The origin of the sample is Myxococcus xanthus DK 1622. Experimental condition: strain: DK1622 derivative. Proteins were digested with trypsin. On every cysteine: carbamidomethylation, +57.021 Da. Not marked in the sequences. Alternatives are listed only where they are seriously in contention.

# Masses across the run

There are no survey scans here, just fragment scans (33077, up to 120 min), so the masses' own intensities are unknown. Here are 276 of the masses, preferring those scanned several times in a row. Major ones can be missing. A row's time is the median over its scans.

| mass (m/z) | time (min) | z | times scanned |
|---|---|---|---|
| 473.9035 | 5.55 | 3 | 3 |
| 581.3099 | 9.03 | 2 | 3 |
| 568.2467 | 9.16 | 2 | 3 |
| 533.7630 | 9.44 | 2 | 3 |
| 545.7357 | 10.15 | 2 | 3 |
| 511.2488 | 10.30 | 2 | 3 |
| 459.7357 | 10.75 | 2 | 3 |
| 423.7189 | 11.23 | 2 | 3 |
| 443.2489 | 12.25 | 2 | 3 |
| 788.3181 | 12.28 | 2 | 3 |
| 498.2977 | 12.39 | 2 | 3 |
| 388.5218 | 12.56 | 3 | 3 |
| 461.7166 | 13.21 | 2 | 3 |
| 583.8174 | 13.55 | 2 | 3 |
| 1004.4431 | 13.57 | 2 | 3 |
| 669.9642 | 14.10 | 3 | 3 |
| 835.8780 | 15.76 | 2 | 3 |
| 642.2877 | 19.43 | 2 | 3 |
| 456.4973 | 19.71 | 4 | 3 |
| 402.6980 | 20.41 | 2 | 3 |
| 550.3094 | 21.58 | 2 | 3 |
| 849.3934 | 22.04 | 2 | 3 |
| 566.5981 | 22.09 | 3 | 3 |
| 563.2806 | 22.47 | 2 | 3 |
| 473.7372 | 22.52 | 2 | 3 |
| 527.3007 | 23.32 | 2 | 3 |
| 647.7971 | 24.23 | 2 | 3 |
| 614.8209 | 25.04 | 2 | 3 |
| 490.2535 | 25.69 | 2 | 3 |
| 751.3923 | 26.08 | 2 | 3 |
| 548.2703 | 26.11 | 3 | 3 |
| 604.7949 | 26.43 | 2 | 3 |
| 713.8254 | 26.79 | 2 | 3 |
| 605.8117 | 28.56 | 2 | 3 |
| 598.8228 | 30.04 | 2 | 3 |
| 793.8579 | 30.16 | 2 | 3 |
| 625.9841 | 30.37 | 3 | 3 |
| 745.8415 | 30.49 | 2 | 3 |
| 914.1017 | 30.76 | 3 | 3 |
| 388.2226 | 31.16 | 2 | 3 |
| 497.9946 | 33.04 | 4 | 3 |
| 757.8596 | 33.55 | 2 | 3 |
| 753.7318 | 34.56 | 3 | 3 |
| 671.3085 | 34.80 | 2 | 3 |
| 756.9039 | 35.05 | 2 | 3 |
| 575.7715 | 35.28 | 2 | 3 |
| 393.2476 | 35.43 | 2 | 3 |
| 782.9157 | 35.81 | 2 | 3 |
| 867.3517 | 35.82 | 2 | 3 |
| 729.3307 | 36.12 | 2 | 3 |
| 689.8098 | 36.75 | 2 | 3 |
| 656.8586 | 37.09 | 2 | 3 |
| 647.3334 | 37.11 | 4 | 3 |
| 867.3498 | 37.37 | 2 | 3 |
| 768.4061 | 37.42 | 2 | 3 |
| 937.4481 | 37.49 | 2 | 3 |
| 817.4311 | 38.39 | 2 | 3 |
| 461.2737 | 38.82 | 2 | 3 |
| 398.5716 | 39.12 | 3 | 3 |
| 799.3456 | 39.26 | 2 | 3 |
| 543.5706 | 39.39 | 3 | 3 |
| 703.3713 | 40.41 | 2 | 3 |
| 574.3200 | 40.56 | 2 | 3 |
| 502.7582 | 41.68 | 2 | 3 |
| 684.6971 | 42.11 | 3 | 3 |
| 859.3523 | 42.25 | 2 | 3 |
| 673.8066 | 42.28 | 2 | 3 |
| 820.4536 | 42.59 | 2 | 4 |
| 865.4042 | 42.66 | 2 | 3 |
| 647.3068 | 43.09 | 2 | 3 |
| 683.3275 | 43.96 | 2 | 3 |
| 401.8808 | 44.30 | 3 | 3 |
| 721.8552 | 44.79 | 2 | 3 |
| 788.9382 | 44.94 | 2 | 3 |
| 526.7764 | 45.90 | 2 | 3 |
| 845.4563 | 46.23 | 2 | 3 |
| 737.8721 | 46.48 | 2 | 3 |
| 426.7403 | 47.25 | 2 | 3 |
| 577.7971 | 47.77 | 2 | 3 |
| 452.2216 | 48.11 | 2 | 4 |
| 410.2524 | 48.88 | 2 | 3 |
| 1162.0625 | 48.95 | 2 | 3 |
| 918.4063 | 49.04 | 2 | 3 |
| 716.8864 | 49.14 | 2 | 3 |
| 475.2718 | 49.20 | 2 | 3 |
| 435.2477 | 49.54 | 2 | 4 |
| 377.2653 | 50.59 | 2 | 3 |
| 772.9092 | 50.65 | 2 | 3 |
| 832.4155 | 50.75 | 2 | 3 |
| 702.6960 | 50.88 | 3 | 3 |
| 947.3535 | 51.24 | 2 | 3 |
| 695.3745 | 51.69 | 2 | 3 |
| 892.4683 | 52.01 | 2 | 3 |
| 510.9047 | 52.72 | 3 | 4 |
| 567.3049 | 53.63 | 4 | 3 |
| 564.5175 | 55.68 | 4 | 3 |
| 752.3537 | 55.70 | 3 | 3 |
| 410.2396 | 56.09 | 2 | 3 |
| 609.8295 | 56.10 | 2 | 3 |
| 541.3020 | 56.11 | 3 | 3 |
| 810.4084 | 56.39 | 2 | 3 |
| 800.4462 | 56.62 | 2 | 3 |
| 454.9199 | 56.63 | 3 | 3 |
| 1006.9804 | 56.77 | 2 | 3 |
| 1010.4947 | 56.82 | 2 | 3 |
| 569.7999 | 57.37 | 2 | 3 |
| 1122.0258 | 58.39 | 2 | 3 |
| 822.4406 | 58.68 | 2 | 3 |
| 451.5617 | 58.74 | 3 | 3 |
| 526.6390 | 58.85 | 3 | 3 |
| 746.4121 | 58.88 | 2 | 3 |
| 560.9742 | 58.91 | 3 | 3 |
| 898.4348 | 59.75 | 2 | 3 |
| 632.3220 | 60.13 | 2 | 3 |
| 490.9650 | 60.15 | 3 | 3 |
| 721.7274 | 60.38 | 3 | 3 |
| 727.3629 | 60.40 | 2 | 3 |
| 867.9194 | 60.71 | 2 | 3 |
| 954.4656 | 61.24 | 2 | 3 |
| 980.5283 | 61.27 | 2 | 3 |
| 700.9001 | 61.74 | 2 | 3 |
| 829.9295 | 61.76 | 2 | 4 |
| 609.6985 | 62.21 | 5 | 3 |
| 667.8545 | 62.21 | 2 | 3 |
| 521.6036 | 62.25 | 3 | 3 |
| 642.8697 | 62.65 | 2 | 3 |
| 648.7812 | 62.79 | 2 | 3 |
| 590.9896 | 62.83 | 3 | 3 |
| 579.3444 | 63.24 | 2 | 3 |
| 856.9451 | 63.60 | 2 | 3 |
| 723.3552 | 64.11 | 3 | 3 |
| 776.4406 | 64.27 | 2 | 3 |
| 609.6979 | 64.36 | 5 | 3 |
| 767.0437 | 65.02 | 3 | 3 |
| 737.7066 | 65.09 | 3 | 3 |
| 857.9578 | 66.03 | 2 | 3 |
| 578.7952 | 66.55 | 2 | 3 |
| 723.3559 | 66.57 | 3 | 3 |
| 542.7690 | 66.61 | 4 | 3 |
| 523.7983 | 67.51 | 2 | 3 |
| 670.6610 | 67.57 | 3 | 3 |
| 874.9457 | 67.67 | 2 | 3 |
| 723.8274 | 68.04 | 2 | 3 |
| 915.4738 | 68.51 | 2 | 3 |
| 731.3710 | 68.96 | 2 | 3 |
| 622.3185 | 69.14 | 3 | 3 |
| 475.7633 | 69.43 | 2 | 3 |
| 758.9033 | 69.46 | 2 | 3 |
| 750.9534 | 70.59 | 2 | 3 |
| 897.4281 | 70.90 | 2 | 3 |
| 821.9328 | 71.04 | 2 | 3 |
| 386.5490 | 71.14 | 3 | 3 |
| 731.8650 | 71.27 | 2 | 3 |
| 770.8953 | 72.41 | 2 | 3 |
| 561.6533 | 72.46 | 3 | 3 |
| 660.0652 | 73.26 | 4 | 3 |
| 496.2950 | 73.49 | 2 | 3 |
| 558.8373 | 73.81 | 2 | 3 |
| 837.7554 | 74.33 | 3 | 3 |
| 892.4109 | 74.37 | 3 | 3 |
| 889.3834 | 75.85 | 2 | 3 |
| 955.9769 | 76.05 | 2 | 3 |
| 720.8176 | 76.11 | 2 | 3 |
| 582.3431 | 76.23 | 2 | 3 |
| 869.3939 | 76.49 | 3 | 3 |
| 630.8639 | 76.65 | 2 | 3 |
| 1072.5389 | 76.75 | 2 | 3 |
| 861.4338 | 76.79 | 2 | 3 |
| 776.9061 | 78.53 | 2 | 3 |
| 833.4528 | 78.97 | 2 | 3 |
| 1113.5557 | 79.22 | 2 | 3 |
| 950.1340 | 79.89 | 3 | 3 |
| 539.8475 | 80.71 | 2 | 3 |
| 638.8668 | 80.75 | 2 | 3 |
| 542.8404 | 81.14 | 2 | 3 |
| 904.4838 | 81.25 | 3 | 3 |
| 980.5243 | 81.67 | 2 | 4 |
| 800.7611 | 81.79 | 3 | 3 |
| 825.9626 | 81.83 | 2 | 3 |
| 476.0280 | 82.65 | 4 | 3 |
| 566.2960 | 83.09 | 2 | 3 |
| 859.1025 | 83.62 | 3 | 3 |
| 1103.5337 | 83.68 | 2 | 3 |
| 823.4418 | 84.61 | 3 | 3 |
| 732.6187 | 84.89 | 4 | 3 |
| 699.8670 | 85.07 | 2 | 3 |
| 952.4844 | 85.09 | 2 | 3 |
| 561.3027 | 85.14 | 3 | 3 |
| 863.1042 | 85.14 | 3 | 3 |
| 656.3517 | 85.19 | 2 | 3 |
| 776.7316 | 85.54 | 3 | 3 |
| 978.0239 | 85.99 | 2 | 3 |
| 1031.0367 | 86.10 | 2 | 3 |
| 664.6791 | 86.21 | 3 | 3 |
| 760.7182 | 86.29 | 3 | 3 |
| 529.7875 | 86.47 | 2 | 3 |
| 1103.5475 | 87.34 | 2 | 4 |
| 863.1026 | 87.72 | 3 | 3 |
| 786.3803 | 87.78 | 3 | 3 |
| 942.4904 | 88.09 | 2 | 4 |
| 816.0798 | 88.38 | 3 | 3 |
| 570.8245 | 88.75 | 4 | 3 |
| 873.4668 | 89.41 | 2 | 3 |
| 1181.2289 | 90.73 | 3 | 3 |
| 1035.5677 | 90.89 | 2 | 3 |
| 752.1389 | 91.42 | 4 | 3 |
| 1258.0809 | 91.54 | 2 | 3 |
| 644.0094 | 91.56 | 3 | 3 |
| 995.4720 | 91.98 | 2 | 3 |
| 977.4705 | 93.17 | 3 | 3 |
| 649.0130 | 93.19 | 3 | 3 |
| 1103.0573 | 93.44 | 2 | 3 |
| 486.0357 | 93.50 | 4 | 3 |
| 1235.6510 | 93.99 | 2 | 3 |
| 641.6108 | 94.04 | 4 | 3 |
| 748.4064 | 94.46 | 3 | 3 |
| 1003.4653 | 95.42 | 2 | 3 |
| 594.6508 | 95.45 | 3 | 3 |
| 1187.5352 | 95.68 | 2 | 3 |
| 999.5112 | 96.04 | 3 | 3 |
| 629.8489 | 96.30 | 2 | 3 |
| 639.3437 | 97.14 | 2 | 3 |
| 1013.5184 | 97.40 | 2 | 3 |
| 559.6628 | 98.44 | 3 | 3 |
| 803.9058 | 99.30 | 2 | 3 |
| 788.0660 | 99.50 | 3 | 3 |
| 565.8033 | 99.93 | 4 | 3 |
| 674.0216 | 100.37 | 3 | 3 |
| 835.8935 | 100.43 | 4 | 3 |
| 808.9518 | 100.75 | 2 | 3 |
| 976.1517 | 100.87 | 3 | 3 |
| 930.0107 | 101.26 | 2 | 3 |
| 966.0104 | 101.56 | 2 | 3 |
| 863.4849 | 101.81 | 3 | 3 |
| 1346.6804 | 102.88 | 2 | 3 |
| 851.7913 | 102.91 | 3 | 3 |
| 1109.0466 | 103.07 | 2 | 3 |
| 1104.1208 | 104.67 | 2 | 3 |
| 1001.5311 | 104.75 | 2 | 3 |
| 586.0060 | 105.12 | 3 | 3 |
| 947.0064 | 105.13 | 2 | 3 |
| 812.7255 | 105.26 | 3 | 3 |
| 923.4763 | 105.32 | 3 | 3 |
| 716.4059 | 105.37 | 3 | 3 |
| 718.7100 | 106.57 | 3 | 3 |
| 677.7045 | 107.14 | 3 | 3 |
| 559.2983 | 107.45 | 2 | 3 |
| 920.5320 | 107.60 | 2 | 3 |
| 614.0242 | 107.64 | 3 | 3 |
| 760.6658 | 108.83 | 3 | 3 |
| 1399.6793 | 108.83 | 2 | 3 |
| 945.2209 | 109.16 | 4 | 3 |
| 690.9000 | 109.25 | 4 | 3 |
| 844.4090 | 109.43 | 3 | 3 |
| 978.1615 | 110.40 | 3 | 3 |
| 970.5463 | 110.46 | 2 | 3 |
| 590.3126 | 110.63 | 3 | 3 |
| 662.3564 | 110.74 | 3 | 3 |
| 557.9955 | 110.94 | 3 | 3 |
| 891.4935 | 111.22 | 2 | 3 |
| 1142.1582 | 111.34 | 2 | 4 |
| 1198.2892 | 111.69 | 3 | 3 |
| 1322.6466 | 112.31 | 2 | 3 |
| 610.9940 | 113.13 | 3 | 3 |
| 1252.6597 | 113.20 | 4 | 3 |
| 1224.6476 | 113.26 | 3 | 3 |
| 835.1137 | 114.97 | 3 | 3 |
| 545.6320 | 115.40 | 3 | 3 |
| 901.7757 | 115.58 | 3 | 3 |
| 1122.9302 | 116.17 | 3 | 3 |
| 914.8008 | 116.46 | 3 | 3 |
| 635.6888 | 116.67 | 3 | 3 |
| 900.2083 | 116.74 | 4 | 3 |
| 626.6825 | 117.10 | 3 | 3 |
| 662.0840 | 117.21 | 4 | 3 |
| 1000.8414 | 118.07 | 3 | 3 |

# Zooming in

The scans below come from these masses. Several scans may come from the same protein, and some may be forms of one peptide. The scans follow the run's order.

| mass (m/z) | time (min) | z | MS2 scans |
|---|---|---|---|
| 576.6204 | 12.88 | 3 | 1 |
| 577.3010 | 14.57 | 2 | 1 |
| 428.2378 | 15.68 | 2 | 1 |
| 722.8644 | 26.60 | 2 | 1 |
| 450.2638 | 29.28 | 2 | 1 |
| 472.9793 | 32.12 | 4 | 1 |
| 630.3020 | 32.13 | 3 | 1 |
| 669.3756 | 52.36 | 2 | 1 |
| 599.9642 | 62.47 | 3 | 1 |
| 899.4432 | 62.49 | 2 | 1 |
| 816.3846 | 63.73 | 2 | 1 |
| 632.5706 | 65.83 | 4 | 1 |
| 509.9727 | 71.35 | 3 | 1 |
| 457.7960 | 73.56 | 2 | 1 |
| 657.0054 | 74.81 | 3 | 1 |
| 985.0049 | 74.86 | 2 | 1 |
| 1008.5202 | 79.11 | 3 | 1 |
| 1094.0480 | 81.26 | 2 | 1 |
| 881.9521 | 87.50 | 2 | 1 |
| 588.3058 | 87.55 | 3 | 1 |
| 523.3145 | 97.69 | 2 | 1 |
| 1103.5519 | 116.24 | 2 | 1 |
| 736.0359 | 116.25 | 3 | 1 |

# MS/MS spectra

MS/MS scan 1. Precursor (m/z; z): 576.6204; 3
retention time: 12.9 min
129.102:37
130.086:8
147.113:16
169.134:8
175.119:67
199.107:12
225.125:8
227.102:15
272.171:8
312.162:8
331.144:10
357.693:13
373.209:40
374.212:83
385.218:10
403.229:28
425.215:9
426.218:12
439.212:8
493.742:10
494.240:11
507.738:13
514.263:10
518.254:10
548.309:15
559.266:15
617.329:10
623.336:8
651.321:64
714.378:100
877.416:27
Ions assigned:
175.119 → y1
403.229 → y3
518.254 → y4
617.329 → y5
714.378 → y6
357.693 → y6++
426.218 → y7++
385.218 → b3
514.263 → b4
651.321 → b5
877.416 → b7
439.212 → b7++
507.738 → b8++
199.107 → internal PE-CO
227.102 → internal PE
Call: LRDEHPEHPVDVER - 99%

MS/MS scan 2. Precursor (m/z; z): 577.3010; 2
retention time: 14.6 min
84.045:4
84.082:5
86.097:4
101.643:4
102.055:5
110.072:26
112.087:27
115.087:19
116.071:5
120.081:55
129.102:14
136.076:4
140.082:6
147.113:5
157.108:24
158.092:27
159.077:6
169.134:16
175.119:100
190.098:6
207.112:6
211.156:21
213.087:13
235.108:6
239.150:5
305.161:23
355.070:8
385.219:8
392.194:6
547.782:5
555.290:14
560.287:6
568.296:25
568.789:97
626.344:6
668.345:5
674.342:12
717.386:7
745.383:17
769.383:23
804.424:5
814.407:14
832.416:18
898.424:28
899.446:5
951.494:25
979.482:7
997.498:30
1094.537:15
Ions assigned:
175.119 → y1
769.383 → y7
898.424 → y8
997.498 → y9
385.219 → b3
674.342 → b6
745.383 → b7
832.416 → b8
979.482 → b9
157.108 → y1-H2O
158.092 → y1-NH3
305.161 → y2-NH3
392.194 → y3-NH3
239.150 → b2-NH3
555.290 → b5-H2O
814.407 → b8-H2O
717.386 → a7
804.424 → a8
951.494 → a9
568.296 → precursor-H2O++
568.789 → precursor-NH3++
159.077 → internal AS
207.112 → internal SF-CO
235.108 → internal SF
84.045 → imm. E-H2O
102.055 → imm. E
112.087 → imm. R-NH3
120.081 → imm. F
Call: RVETSTASFR - 99%

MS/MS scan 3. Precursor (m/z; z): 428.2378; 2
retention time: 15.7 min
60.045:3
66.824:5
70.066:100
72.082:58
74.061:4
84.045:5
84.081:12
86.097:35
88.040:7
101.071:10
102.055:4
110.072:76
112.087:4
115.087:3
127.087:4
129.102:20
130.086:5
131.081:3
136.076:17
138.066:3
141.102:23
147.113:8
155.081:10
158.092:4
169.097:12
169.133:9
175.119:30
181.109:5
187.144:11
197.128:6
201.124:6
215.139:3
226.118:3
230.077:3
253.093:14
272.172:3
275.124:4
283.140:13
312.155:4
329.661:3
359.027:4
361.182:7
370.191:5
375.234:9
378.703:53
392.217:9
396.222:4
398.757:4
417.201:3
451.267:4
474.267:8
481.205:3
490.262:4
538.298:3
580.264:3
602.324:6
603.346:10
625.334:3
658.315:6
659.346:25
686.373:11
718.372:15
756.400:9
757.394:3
Ions assigned:
175.119 → y1
361.182 → y3
474.267 → y4
602.324 → y5
659.346 → y6
756.400 → y7
378.703 → y7++
197.128 → b2
158.092 → y1-NH3
370.191 → y7-NH3++
169.133 → a2
127.087 → internal PG-CO
155.081 → internal PG
283.140 → internal PGQ
396.222 → internal PGQL
70.066 → imm. P
72.082 → imm. V
84.045 → imm. Q-NH3
86.097 → imm. L/I
88.040 → imm. D
101.071 → imm. Q
112.087 → imm. R-NH3
Call: VPGQLADR - 99%
Likely interfering peptide: HDLDLSR (2+, m/z 428.22): b2 253.093, y3 375.234, b4 481.205, y4 490.262, y5 603.346, y6 718.372

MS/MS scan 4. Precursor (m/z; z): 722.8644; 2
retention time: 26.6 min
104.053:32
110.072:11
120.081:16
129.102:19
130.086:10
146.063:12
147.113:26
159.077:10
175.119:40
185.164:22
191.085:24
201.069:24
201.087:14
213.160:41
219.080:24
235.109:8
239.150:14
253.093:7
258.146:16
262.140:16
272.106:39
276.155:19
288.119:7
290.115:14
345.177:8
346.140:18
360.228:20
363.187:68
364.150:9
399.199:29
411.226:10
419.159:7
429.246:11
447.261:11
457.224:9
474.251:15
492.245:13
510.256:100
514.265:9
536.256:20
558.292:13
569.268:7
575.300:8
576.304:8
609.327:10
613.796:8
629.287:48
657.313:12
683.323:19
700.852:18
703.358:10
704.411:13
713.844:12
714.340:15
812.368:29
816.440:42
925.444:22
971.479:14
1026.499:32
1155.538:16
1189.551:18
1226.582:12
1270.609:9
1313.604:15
Ions assigned:
175.119 → y1
474.251 → y4
575.300 → y5
703.358 → y6
816.440 → y7
1189.551 → y10
514.265 → b4
629.287 → b5
971.479 → b8
1270.609 → b11
457.224 → y4-NH3
239.150 → b2-NH3
104.053 → imm. M
Call: VREEDIQTPMAR - 99%

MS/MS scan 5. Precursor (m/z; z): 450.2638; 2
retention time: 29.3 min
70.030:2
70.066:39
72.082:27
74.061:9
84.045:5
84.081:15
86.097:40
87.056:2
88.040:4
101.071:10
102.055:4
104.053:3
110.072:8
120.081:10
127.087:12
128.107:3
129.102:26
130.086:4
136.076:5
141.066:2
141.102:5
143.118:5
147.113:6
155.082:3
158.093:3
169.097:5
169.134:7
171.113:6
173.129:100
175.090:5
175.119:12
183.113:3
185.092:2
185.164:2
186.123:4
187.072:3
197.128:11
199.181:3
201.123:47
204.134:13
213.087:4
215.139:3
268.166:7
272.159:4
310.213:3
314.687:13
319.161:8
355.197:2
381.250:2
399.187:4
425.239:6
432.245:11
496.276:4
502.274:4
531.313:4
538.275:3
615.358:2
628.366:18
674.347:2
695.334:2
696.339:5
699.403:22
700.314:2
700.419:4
Ions assigned:
147.113 → y1
204.134 → y2
319.161 → y3
432.245 → y4
531.313 → y5
628.366 → y6
314.687 → y6++
699.403 → y7
201.123 → b2
272.159 → b3
129.102 → y1-H2O
130.086 → y1-NH3
186.123 → y2-H2O
183.113 → b2-H2O
74.061 → a1
173.129 → a2
141.102 → internal AP-CO
143.118 → internal VA-CO
169.097 → internal AP
169.134 → internal PV-CO
171.113 → internal VA
197.128 → internal PV
268.166 → internal VAP
310.213 → internal PVL
381.250 → internal APVL
425.239 → internal PVLD
70.066 → imm. P
72.082 → imm. V
84.081 → imm. K-NH3
86.097 → imm. L/I
88.040 → imm. D
Call: TVAPVLDGK - 99%

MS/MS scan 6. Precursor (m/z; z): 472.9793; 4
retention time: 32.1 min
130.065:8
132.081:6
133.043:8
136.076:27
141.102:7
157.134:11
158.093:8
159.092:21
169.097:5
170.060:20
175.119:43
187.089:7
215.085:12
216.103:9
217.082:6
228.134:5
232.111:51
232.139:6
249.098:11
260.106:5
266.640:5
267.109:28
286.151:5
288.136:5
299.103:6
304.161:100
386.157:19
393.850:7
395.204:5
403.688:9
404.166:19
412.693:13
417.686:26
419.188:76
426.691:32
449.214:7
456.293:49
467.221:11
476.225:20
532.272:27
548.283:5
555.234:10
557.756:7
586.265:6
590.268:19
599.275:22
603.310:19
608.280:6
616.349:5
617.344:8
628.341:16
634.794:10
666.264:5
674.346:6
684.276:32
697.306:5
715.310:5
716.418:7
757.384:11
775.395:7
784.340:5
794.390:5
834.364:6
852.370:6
Ions assigned:
175.119 → y1
304.161 → y2
419.188 → y3
532.272 → y4
266.640 → y4++
603.310 → y5
674.346 → y6
775.395 → y7
267.109 → b2
404.166 → b3
715.310 → b6
852.370 → b7
426.691 → b7++
476.225 → b8++
557.756 → b9++
608.280 → b10++
158.093 → y1-NH3
286.151 → y2-H2O
757.384 → y7-H2O
249.098 → b2-H2O
386.157 → b3-H2O
697.306 → b6-H2O
834.364 → b7-H2O
417.686 → b7-H2O++
467.221 → b8-H2O++
599.275 → b10-H2O++
634.794 → b11-H2O++
449.214 → internal HPDV
548.283 → internal PDVHV
136.076 → imm. Y
Call: EHHPDVHVYTAAIDER - 99%

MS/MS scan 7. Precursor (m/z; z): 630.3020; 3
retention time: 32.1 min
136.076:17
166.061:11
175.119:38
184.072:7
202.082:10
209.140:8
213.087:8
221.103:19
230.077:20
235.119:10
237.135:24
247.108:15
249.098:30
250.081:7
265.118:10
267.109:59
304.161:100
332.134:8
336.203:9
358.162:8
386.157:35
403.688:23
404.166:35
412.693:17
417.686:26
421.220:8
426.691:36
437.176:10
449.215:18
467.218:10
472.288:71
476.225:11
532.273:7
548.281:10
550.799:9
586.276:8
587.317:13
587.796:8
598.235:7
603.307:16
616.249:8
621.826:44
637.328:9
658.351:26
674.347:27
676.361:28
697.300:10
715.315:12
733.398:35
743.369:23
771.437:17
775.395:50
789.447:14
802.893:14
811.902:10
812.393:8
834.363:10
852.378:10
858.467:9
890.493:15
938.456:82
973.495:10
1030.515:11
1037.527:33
The same neutral mass as scan 6, in a different charge state and at about the same time. Recurring here: that scan's b7++, b8++, y1, y2, y4, y5, y6 and y7.
Ions assigned:
175.119 → y1
304.161 → y2
532.273 → y4
603.307 → y5
674.347 → y6
775.395 → y7
938.456 → y8
1037.527 → y9
587.796 → y10++
637.328 → y11++
743.369 → y13++
811.902 → y14++
267.109 → b2
404.166 → b3
616.249 → b5
715.315 → b6
358.162 → b6++
852.378 → b7
426.691 → b7++
476.225 → b8++
802.893 → y14-H2O++
249.098 → b2-H2O
386.157 → b3-H2O
598.235 → b5-H2O
697.300 → b6-H2O
834.363 → b7-H2O
417.686 → b7-H2O++
467.218 → b8-H2O++
209.140 → internal VH-CO
213.087 → internal PD
235.119 → internal HP
237.135 → internal VH
247.108 → internal YT-H2O
265.118 → internal YT
336.203 → internal VHV
449.215 → internal HPDV
548.281 → internal PDVHV
136.076 → imm. Y
Call: EHHPDVHVYTAAIDER - 99%

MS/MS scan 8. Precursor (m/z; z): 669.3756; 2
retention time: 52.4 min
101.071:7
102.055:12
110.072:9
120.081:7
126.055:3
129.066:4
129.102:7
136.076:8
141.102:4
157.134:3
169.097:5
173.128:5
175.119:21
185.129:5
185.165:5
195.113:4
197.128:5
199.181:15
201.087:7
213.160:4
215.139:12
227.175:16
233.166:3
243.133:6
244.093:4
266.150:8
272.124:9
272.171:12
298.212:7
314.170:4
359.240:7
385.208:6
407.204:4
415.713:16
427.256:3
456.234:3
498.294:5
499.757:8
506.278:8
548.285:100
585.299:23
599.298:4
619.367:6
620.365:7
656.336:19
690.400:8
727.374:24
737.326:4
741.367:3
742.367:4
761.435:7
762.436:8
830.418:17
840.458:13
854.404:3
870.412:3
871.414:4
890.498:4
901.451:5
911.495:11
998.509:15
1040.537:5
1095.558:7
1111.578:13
Ions assigned:
175.119 → y1
585.299 → y5
656.336 → y6
727.374 → y7
840.458 → y8
911.495 → y9
1040.537 → y10
1111.578 → y11
227.175 → b2
298.212 → b3
427.256 → b4
498.294 → b5
199.181 → a2
272.124 → internal AEA
314.170 → internal LAE
385.208 → internal LAEA
102.055 → imm. E
Call: LLAEALAAPSPER - 99%
Likely interfering peptide: SGVAHFAAENEQAAIVMTR (3+, m/z 668.00): y3 407.204, y4 506.278, b6 599.298, y6 690.400, b8 741.367, y7 761.435, b9 870.412

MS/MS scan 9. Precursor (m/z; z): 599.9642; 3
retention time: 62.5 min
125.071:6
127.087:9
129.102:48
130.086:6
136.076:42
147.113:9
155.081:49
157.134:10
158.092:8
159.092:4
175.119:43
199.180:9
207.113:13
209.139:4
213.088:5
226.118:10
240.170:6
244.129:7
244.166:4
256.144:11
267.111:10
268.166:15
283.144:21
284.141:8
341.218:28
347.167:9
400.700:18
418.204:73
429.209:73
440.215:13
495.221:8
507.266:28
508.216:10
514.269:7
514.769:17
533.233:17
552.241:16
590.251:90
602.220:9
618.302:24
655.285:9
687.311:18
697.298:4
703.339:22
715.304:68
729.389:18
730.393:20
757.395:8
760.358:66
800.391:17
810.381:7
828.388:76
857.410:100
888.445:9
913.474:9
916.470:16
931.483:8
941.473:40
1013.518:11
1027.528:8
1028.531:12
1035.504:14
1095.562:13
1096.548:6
Ions assigned:
175.119 → y1
347.167 → y3
418.204 → y4
533.233 → y5
590.251 → y6
703.339 → y7
760.358 → y8
857.410 → y9
429.209 → y9++
495.221 → b4
552.241 → b5
715.304 → b6
828.388 → b7
941.473 → b8
158.092 → y1-NH3
697.298 → b6-H2O
810.381 → b7-H2O
687.311 → a6
800.391 → a7
913.474 → a8
127.087 → internal PG-CO
155.081 → internal PG
268.166 → internal LPG
440.215 → internal PGLGD
136.076 → imm. Y
Call: LDEHGYILPGLGDAGDR - 99%

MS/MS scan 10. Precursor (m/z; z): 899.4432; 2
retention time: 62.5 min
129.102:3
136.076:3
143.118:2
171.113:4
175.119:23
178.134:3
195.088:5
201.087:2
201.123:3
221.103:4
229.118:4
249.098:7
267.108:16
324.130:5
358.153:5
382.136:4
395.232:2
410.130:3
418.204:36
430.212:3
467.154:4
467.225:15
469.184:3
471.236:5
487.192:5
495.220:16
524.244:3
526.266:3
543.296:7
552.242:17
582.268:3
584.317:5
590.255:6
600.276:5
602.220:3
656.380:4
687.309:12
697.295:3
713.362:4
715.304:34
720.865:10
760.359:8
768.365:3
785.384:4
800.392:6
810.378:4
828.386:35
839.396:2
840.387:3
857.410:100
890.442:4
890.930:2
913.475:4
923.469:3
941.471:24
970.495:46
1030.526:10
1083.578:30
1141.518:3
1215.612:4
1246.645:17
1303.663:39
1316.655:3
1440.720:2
Same neutral mass as scan 9, in a different charge state and at about the same time. Recurring here: scan 9's b6, b7, b8, y1, y4, y6, y8 and y9.
Ions assigned:
175.119 → y1
418.204 → y4
590.255 → y6
760.359 → y8
857.410 → y9
970.495 → y10
1083.578 → y11
1246.645 → y12
1303.663 → y13
1440.720 → y14
720.865 → y14++
785.384 → y15++
229.118 → b2
495.220 → b4
552.242 → b5
715.304 → b6
828.386 → b7
941.471 → b8
471.236 → b8++
839.396 → y9-H2O
840.387 → y9-NH3
697.295 → b6-H2O
810.378 → b7-H2O
923.469 → b8-H2O
201.123 → a2
467.225 → a4
524.244 → a5
687.309 → a6
800.392 → a7
913.475 → a8
890.442 → precursor-H2O++
890.930 → precursor-NH3++
143.118 → internal GL-CO
171.113 → internal GL
195.088 → internal HG
249.098 → internal EH-H2O
267.108 → internal EH
324.130 → internal EHG
358.153 → internal HGY
382.136 → internal DEH
487.192 → internal EHGY
136.076 → imm. Y
Call: LDEHGYILPGLGDAGDR - 99%

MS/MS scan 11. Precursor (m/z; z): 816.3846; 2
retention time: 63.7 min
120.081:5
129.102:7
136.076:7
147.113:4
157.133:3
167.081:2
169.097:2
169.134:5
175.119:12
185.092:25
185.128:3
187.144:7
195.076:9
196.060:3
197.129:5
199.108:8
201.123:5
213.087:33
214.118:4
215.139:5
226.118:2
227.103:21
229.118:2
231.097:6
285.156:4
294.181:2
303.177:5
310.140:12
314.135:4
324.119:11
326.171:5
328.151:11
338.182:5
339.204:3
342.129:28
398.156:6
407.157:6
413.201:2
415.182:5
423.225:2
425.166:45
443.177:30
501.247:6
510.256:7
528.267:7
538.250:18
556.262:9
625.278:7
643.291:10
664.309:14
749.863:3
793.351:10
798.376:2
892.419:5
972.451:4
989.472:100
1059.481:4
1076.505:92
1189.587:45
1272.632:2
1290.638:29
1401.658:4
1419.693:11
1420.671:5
Ions assigned:
175.119 → y1
338.182 → y2
501.247 → y3
664.309 → y4
793.351 → y5
892.419 → y6
989.472 → y7
1076.505 → y8
1189.587 → y9
1290.638 → y10
213.087 → b2
342.129 → b3
443.177 → b4
556.262 → b5
643.291 → b6
972.451 → y7-NH3
1059.481 → y8-NH3
1272.632 → y10-H2O
1401.658 → y11-H2O
749.863 → y12-H2O++
195.076 → b2-H2O
324.119 → b3-H2O
425.166 → b4-H2O
538.250 → b5-H2O
625.278 → b6-H2O
185.092 → a2
314.135 → a3
415.182 → a4
528.267 → a5
169.134 → internal PV-CO
187.144 → internal TL-CO
197.129 → internal PV
199.108 → internal PE-CO
201.123 → internal LS
215.139 → internal TL
227.103 → internal PE
229.118 → internal VE
231.097 → internal ET
310.140 → internal PET-H2O
326.171 → internal PVE
328.151 → internal PET
413.201 → internal SPVE
136.076 → imm. Y
Call: DPETLSPVEYYYR - 99%

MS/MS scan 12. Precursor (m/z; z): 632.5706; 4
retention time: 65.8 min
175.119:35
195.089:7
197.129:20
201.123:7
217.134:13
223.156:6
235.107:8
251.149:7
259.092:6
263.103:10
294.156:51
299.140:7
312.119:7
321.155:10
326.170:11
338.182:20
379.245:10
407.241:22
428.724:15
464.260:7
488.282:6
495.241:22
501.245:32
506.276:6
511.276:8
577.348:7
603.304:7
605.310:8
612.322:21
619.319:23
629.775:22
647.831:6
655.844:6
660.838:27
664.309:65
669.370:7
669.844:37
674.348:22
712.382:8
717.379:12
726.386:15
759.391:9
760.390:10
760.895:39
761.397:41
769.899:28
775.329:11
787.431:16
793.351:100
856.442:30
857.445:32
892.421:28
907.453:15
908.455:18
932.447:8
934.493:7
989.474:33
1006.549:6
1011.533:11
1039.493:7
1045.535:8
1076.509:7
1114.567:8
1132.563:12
Compared with scan 11, this peptide measures about 895.50 Da heavier. Shared peaks include that scan's y1, y2, y3, y4, y5, y6, y7 and y8.
Ions assigned:
175.119 → y1
338.182 → y2
501.245 → y3
664.309 → y4
793.351 → y5
892.421 → y6
989.474 → y7
495.241 → y7++
1076.509 → y8
294.156 → b3
407.241 → b4
464.260 → b5
577.348 → b6
1011.533 → b9
506.276 → b9++
619.319 → b11++
669.844 → b12++
726.386 → b13++
769.899 → b14++
321.155 → y2-NH3
660.838 → b12-H2O++
717.379 → b13-H2O++
760.895 → b14-H2O++
379.245 → a4
195.089 → internal GH
197.129 → internal PV
201.123 → internal LS
223.156 → internal HI-CO
251.149 → internal HI
326.170 → internal PVE
761.397 → b14-H2O++ M+1
Call: VGHIGLYRDPETLSPVEYYYR - 99%

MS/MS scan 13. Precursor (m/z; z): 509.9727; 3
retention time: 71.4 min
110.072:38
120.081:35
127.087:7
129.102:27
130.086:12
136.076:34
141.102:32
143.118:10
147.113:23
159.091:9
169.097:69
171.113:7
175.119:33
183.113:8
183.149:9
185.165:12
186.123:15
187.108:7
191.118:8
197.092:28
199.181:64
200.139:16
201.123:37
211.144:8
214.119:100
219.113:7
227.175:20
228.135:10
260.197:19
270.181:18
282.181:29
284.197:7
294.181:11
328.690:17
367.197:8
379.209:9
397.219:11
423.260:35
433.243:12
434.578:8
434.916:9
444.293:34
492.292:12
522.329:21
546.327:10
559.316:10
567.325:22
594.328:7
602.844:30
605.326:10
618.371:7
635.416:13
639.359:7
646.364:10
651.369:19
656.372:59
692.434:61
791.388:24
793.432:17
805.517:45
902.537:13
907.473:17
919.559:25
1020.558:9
Ions assigned:
175.119 → y1
444.293 → y4
559.316 → y5
656.372 → y6
328.690 → y6++
793.432 → y7
397.219 → y7++
907.473 → y8
1020.558 → y9
567.325 → y10++
602.844 → y11++
651.369 → y12++
227.175 → b2
594.328 → y11-NH3++
199.181 → a2
270.181 → internal VGL
282.181 → internal LPA
646.364 → internal PALLNH
110.072 → imm. H
Call: LLPALLNHPDVGLR - 99%

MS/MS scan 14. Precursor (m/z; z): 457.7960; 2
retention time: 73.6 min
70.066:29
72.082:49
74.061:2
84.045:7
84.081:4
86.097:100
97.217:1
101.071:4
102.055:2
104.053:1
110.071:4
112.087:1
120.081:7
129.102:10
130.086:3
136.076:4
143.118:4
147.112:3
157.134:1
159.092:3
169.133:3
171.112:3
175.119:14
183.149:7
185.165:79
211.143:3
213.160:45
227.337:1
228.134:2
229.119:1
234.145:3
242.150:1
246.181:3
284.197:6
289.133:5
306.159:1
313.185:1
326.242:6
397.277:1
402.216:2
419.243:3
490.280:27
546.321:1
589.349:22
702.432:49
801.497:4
Ions assigned:
175.119 → y1
306.159 → y2
419.243 → y3
490.280 → y4
589.349 → y5
702.432 → y6
801.497 → y7
213.160 → b2
326.242 → b3
289.133 → y2-NH3
402.216 → y3-NH3
185.165 → a2
143.118 → internal VA-CO
171.112 → internal VA
284.197 → internal LVA
397.277 → internal LVAI
72.082 → imm. V
86.097 → imm. L/I
104.053 → imm. M
112.087 → imm. R-NH3
Call: LVLVAIMR - 99%

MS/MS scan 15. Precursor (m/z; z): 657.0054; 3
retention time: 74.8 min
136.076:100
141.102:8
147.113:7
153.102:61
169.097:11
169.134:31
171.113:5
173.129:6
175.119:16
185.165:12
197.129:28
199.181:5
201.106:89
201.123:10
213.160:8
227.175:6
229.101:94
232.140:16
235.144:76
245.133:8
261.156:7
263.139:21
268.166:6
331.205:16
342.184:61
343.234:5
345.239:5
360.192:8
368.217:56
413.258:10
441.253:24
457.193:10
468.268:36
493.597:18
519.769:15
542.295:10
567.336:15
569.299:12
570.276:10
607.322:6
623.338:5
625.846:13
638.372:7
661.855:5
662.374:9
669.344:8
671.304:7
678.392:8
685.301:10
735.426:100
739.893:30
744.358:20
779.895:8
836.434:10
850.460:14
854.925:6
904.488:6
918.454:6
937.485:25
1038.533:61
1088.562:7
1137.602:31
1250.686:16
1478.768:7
Ions assigned:
175.119 → y1
232.140 → y2
468.268 → y4
567.336 → y5
638.372 → y6
735.426 → y7
368.217 → y7++
850.460 → y8
937.485 → y9
1038.533 → y10
519.769 → y10++
1137.602 → y11
569.299 → y11++
1250.686 → y12
625.846 → y12++
1478.768 → y14
739.893 → y14++
263.139 → b2
360.192 → b3
342.184 → b3-H2O
570.276 → b5-H2O
235.144 → a2
141.102 → internal PA-CO
169.097 → internal PA
171.113 → internal AV
173.129 → internal VT-CO
185.165 → internal LV-CO
201.106 → internal PM-CO
201.123 → internal VT
213.160 → internal LV
229.101 → internal PM
245.133 → internal ML
268.166 → internal PAV
441.253 → internal PMLV
457.193 → internal PMPM
669.344 → internal PMPMLV
136.076 → imm. Y
Call: VYPMPMLVTSDPAVHVGR - 99%

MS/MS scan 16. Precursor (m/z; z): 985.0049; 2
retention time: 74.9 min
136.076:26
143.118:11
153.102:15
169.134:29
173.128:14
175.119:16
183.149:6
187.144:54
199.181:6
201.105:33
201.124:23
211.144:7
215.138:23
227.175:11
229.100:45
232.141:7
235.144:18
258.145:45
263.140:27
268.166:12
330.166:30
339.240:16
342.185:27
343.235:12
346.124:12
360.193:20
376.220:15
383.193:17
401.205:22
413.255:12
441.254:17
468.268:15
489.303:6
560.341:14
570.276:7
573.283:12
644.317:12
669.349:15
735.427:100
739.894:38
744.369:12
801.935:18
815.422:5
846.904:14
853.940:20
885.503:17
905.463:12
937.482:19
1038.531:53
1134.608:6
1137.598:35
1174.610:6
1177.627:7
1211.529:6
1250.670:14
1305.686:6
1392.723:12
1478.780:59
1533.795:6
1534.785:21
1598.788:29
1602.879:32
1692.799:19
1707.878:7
The same neutral mass as scan 15, at another charge and at about the same time. The peaks in common include scan 15's y2, y4, y7, y9, y10, y11, y14 and y14++.
Ions assigned:
175.119 → y1
232.141 → y2
468.268 → y4
735.427 → y7
937.482 → y9
1038.531 → y10
1137.598 → y11
1478.780 → y14
739.894 → y14++
853.940 → y16++
263.140 → b2
360.193 → b3
342.185 → b3-H2O
570.276 → b5-H2O
235.144 → a2
383.193 → internal DPAV
441.254 → internal PMLV
669.349 → internal PMPMLV
136.076 → imm. Y
Call: VYPMPMLVTSDPAVHVGR - 99%
Likely interfering peptide: LGPVPLSQGNTQVQVYLR (2+, m/z 985.05): b3 268.166, y10 1177.627, y11 1305.686, y12 1392.723

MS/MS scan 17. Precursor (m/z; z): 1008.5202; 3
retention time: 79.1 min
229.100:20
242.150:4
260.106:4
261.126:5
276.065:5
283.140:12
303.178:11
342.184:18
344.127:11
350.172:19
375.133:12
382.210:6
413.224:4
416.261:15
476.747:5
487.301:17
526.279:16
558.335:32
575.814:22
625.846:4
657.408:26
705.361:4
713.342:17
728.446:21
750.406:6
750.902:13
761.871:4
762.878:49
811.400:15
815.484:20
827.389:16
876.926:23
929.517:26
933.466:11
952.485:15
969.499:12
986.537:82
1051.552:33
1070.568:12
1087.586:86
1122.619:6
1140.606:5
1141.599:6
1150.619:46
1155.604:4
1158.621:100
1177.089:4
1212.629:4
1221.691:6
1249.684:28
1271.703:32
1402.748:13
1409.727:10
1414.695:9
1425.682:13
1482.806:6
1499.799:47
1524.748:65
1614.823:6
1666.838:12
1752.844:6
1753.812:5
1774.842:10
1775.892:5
Ions assigned:
303.178 → y2
416.261 → y3
487.301 → y4
558.335 → y5
657.408 → y6
728.446 → y7
929.517 → y9
986.537 → y10
1087.586 → y11
1158.621 → y12
1271.703 → y13
1402.748 → y14
1499.799 → y15
750.406 → y15++
1614.823 → y16
1774.842 → y17
382.210 → b4
952.485 → b9
476.747 → b9++
1051.552 → b10
526.279 → b10++
1150.619 → b11
575.814 → b11++
1249.684 → b12
1409.727 → b13
705.361 → b13++
1524.748 → b14
762.878 → b14++
811.400 → b15++
1752.844 → b16
876.926 → b16++
933.466 → b17++
1070.568 → y11-NH3
1140.606 → y12-H2O
1141.599 → y12-NH3
1221.691 → a12
229.100 → internal PM
242.150 → internal QL
260.106 → internal VC
276.065 → internal CD
283.140 → internal PGQ
342.184 → internal PML
344.127 → internal DPM
375.133 → internal VCD
413.224 → internal PMLA
Call: VPGQLADRDVVVCDPMLATGNSAVAALQR - 99%

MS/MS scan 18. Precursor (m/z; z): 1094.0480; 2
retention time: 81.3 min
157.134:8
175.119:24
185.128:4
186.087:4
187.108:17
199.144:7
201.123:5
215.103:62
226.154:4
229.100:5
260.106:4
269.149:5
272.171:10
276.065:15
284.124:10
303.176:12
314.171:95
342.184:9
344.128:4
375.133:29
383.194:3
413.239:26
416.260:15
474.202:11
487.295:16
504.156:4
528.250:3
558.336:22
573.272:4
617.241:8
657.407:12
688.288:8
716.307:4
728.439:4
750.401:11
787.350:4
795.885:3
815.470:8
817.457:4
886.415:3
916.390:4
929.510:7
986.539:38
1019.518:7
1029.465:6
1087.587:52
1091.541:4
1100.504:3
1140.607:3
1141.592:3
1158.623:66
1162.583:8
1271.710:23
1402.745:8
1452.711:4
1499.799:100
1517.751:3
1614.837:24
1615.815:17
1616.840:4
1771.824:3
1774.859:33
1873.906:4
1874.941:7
Relative to scan 17, the neutral mass is about 836.46 Da lighter. Shared peaks include scan 17's y11, y12, y13, y14, y15, y15++, y16 and y17. Shifted by that mass: scan 17's b11 to 314.171 (b3 here), b13 to 573.272 (b5 here), b14 to 688.288 (b6 here), b16 to 916.390 (b8 here).
Ions assigned:
175.119 → y1
303.176 → y2
416.260 → y3
487.295 → y4
558.336 → y5
657.407 → y6
728.439 → y7
815.470 → y8
929.510 → y9
986.539 → y10
1087.587 → y11
1158.623 → y12
1271.710 → y13
1402.745 → y14
1499.799 → y15
750.401 → y15++
1614.837 → y16
1774.859 → y17
1873.906 → y18
215.103 → b2
314.171 → b3
413.239 → b4
573.272 → b5
688.288 → b6
916.390 → b8
1029.465 → b9
1100.504 → b10
1771.824 → b18
1140.607 → y12-H2O
1141.592 → y12-NH3
187.108 → a2
157.134 → internal LA-CO
185.128 → internal LA
199.144 → internal VV
229.100 → internal PM
260.106 → internal VC
276.065 → internal CD
342.184 → internal PML
344.128 → internal DPM
375.133 → internal VCD
474.202 → internal VVCD
504.156 → internal CDPM
Call: DVVVCDPMLATGNSAVAALQR - 99%

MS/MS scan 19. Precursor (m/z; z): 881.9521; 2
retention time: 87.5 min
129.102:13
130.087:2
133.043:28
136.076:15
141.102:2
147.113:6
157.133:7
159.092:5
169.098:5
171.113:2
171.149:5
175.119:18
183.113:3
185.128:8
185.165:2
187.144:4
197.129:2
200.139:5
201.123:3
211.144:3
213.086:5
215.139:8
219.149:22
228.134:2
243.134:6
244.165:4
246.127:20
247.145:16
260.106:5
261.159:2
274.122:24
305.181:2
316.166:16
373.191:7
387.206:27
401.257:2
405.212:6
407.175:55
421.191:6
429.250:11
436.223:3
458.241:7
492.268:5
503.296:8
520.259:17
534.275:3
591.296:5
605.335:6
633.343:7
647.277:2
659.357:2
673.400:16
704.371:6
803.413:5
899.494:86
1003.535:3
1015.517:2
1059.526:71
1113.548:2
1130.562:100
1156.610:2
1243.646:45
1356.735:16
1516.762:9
Ions assigned:
175.119 → y1
503.296 → y4
673.400 → y6
899.494 → y8
1059.526 → y9
1130.562 → y10
1243.646 → y11
1356.735 → y12
1516.762 → y13
247.145 → b2
407.175 → b3
520.259 → b4
633.343 → b5
219.149 → a2
157.133 → internal LA-CO
171.113 → internal GL
185.128 → internal LA
187.144 → internal LT-CO
197.129 → internal LT-H2O
200.139 → internal NL-CO
215.139 → internal LT
228.134 → internal NL
246.127 → internal CL-CO
260.106 → internal VC
274.122 → internal CL
373.191 → internal VCL
387.206 → internal CLL
458.241 → internal CLLA
133.043 → imm. C(cam)
Call: FVCLLACPEGLTNLR - 99%

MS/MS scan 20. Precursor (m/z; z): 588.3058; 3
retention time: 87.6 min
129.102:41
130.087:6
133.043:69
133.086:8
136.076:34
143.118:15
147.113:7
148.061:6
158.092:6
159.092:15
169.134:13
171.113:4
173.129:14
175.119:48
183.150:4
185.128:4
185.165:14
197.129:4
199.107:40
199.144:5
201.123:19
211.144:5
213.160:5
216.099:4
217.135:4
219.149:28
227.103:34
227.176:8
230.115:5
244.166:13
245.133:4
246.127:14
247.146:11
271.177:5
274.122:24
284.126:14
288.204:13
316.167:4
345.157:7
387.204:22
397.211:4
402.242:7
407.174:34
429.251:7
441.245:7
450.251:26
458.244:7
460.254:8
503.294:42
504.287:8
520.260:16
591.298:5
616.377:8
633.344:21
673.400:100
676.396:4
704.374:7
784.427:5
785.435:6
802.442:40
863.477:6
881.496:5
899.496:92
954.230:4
Same neutral mass as scan 19, in a different charge state and at about the same time. Recurring here: that scan's b2, b3, b4, b5, y1, y4, y6 and y8.
Ions assigned:
175.119 → y1
288.204 → y2
402.242 → y3
503.294 → y4
616.377 → y5
673.400 → y6
802.442 → y7
899.496 → y8
450.251 → y8++
247.146 → b2
407.174 → b3
520.260 → b4
633.344 → b5
704.374 → b6
158.092 → y1-NH3
271.177 → y2-NH3
784.427 → y7-H2O
441.245 → y8-H2O++
219.149 → a2
143.118 → internal GL-CO
171.113 → internal GL
185.128 → internal LA
199.107 → internal PE-CO
216.099 → internal TN
227.103 → internal PE
227.176 → internal LL
246.127 → internal CL-CO
274.122 → internal CL
284.126 → internal PEG
345.157 → internal LAC
387.204 → internal CLL
397.211 → internal PEGL
458.244 → internal CLLA
133.043 → imm. C(cam)
Call: FVCLLACPEGLTNLR - 99%

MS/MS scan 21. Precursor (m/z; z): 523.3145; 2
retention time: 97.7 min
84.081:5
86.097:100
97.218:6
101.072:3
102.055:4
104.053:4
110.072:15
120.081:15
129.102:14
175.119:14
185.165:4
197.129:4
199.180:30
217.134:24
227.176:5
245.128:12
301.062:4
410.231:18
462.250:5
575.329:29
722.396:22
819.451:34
Ions assigned:
175.119 → y1
462.250 → y3
575.329 → y4
722.396 → y5
819.451 → y6
410.231 → y6++
227.176 → b2
199.180 → a2
217.134 → internal PF-CO
245.128 → internal PF
86.097 → imm. L/I
120.081 → imm. F
Call: LLPFLTWR - 99%

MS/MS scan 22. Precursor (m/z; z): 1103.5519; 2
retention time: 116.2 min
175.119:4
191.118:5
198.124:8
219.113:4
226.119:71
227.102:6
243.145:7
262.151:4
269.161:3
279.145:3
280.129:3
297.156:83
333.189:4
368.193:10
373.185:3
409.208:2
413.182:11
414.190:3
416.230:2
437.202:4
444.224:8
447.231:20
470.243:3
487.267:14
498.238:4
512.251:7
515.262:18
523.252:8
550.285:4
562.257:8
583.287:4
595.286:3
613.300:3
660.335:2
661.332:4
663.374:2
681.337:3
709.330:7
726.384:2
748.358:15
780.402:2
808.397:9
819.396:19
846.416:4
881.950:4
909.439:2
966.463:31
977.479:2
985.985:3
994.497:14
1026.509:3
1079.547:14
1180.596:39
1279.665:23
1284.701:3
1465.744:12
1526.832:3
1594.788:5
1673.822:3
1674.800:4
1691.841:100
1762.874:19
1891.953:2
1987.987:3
Ions assigned:
175.119 → y1
262.151 → y2
333.189 → y3
447.231 → y4
562.257 → y5
661.332 → y6
748.358 → y7
819.396 → y8
966.463 → y9
1079.547 → y10
1180.596 → y11
1279.665 → y12
1465.744 → y13
1594.788 → y14
1691.841 → y15
846.416 → y15++
1762.874 → y16
881.950 → y16++
1987.987 → y18
994.497 → y18++
219.113 → b2
444.224 → b4
515.262 → b5
1026.509 → b9
1673.822 → y15-H2O
1674.800 → y15-NH3
985.985 → y18-NH3++
498.238 → b5-NH3
595.286 → b6-NH3
191.118 → a2
416.230 → a4
487.267 → a5
198.124 → internal PQ-CO
226.119 → internal PQ
227.102 → internal PE
297.156 → internal PQA
373.185 → internal FPQ
413.182 → internal PEW
512.251 → internal PEWV
523.252 → internal PQAPE
613.300 → internal PEWVT
709.330 → internal PQAPEW
726.384 → internal PEWVTL
Call: AFPQAPEWVTLFASVDNASR - 99%

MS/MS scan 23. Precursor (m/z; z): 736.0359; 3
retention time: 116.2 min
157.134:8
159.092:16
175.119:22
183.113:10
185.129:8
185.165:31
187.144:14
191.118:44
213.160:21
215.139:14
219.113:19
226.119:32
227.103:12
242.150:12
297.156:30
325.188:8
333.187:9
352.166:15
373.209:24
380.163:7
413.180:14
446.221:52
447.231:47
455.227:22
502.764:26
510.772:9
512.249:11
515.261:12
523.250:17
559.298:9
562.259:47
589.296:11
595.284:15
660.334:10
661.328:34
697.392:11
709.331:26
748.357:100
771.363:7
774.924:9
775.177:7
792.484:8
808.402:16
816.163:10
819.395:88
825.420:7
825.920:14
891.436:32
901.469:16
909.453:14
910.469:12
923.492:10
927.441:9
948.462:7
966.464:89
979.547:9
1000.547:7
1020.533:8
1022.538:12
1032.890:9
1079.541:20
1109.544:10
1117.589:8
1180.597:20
The same neutral mass as scan 22, in a different charge state and at about the same time. The peaks in common include scan 22's y4, y5, y6, y7, y8, y9, y10 and y11.
Ions assigned:
175.119 → y1
333.187 → y3
447.231 → y4
562.259 → y5
661.328 → y6
748.357 → y7
819.395 → y8
966.464 → y9
1079.541 → y10
1180.597 → y11
219.113 → b2
515.261 → b5
927.441 → b8
948.462 → y9-H2O
595.284 → b6-NH3
1109.544 → b10-H2O
191.118 → a2
187.144 → internal TL-CO
215.139 → internal TL
227.103 → internal PE
297.156 → internal PQA
413.180 → internal PEW
512.249 → internal PEWV
523.250 → internal PQAPE
709.331 → internal PQAPEW
159.092 → imm. W
Call: AFPQAPEWVTLFASVDNASR - 99%
Likely interfering peptide: QPDILILEGLNVLQAGAQEGK (3+, m/z 736.07): b2 226.119, y6 589.296, y7 660.334, y9 901.469, b9 979.547, y10 1000.547

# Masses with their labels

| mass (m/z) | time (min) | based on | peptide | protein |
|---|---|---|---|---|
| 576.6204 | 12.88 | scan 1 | LRDEHPEHPVDVER | PBS lyase HEAT-like repeat/cyclic nucleotide-binding domain protein (Q1D9I5) |
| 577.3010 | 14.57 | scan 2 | RVETSTASFR | upp |
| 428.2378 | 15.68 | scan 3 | VPGQLADR | upp |
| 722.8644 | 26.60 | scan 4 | VREEDIQTPMAR | upp |
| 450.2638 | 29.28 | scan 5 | TVAPVLDGK | upp |
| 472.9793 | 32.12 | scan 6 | EHHPDVHVYTAAIDER | upp |
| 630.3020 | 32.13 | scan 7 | EHHPDVHVYTAAIDER | upp |
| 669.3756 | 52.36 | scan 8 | LLAEALAAPSPER | PBS lyase HEAT-like repeat/cyclic nucleotide-binding domain protein (Q1D9I5) |
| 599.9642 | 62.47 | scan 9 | LDEHGYILPGLGDAGDR | upp |
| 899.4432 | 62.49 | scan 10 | LDEHGYILPGLGDAGDR | upp |
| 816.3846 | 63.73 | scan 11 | DPETLSPVEYYYR | upp |
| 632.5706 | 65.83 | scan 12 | VGHIGLYRDPETLSPVEYYYR | upp |
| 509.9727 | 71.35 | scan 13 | LLPALLNHPDVGLR | PBS lyase HEAT-like repeat/cyclic nucleotide-binding domain protein (Q1D9I5) |
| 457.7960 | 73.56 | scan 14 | LVLVAIMR | upp |
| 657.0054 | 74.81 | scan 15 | VYPMPMLVTSDPAVHVGR | Semialdehyde dehydrogenase family protein (Q1D994) |
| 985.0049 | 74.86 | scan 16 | VYPMPMLVTSDPAVHVGR | Semialdehyde dehydrogenase family protein (Q1D994) |
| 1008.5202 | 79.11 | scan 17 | VPGQLADRDVVVCDPMLATGNSAVAALQR | upp |
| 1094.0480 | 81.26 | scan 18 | DVVVCDPMLATGNSAVAALQR | upp |
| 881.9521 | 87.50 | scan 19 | FVCLLACPEGLTNLR | upp |
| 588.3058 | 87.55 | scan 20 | FVCLLACPEGLTNLR | upp |
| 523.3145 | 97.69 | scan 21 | LLPFLTWR | PBS lyase HEAT-like repeat/cyclic nucleotide-binding domain protein (Q1D9I5) |
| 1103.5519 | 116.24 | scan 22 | AFPQAPEWVTLFASVDNASR | Semialdehyde dehydrogenase family protein (Q1D994) |
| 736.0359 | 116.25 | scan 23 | AFPQAPEWVTLFASVDNASR | Semialdehyde dehydrogenase family protein (Q1D994) |

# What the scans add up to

- Scans 1, 8, 13 and 21: 4 peptides of PBS lyase HEAT-like repeat/cyclic nucleotide-binding domain protein (MXAN_2468, Q1D9I5). These scans cover residues 420-432, 512-525, 610-617 and 693-706 of its 1034 residues.
- Scans 2, 3, 4, 5, 6, 7, 9, 10, 11, 12, 14, 17, 18, 19 and 20: 12 peptides of Uracil phosphoribosyltransferase (upp, Q1DG16). These scans cover residues 23-32, 52-72, 74-81, 99-148 and 159-206 of its 211 residues.
- Scans 15, 16, 22 and 23: 2 peptides of Semialdehyde dehydrogenase family protein (MXAN_2560, Q1D994). These scans cover residues 287-304 and 307-326 of its 344 residues.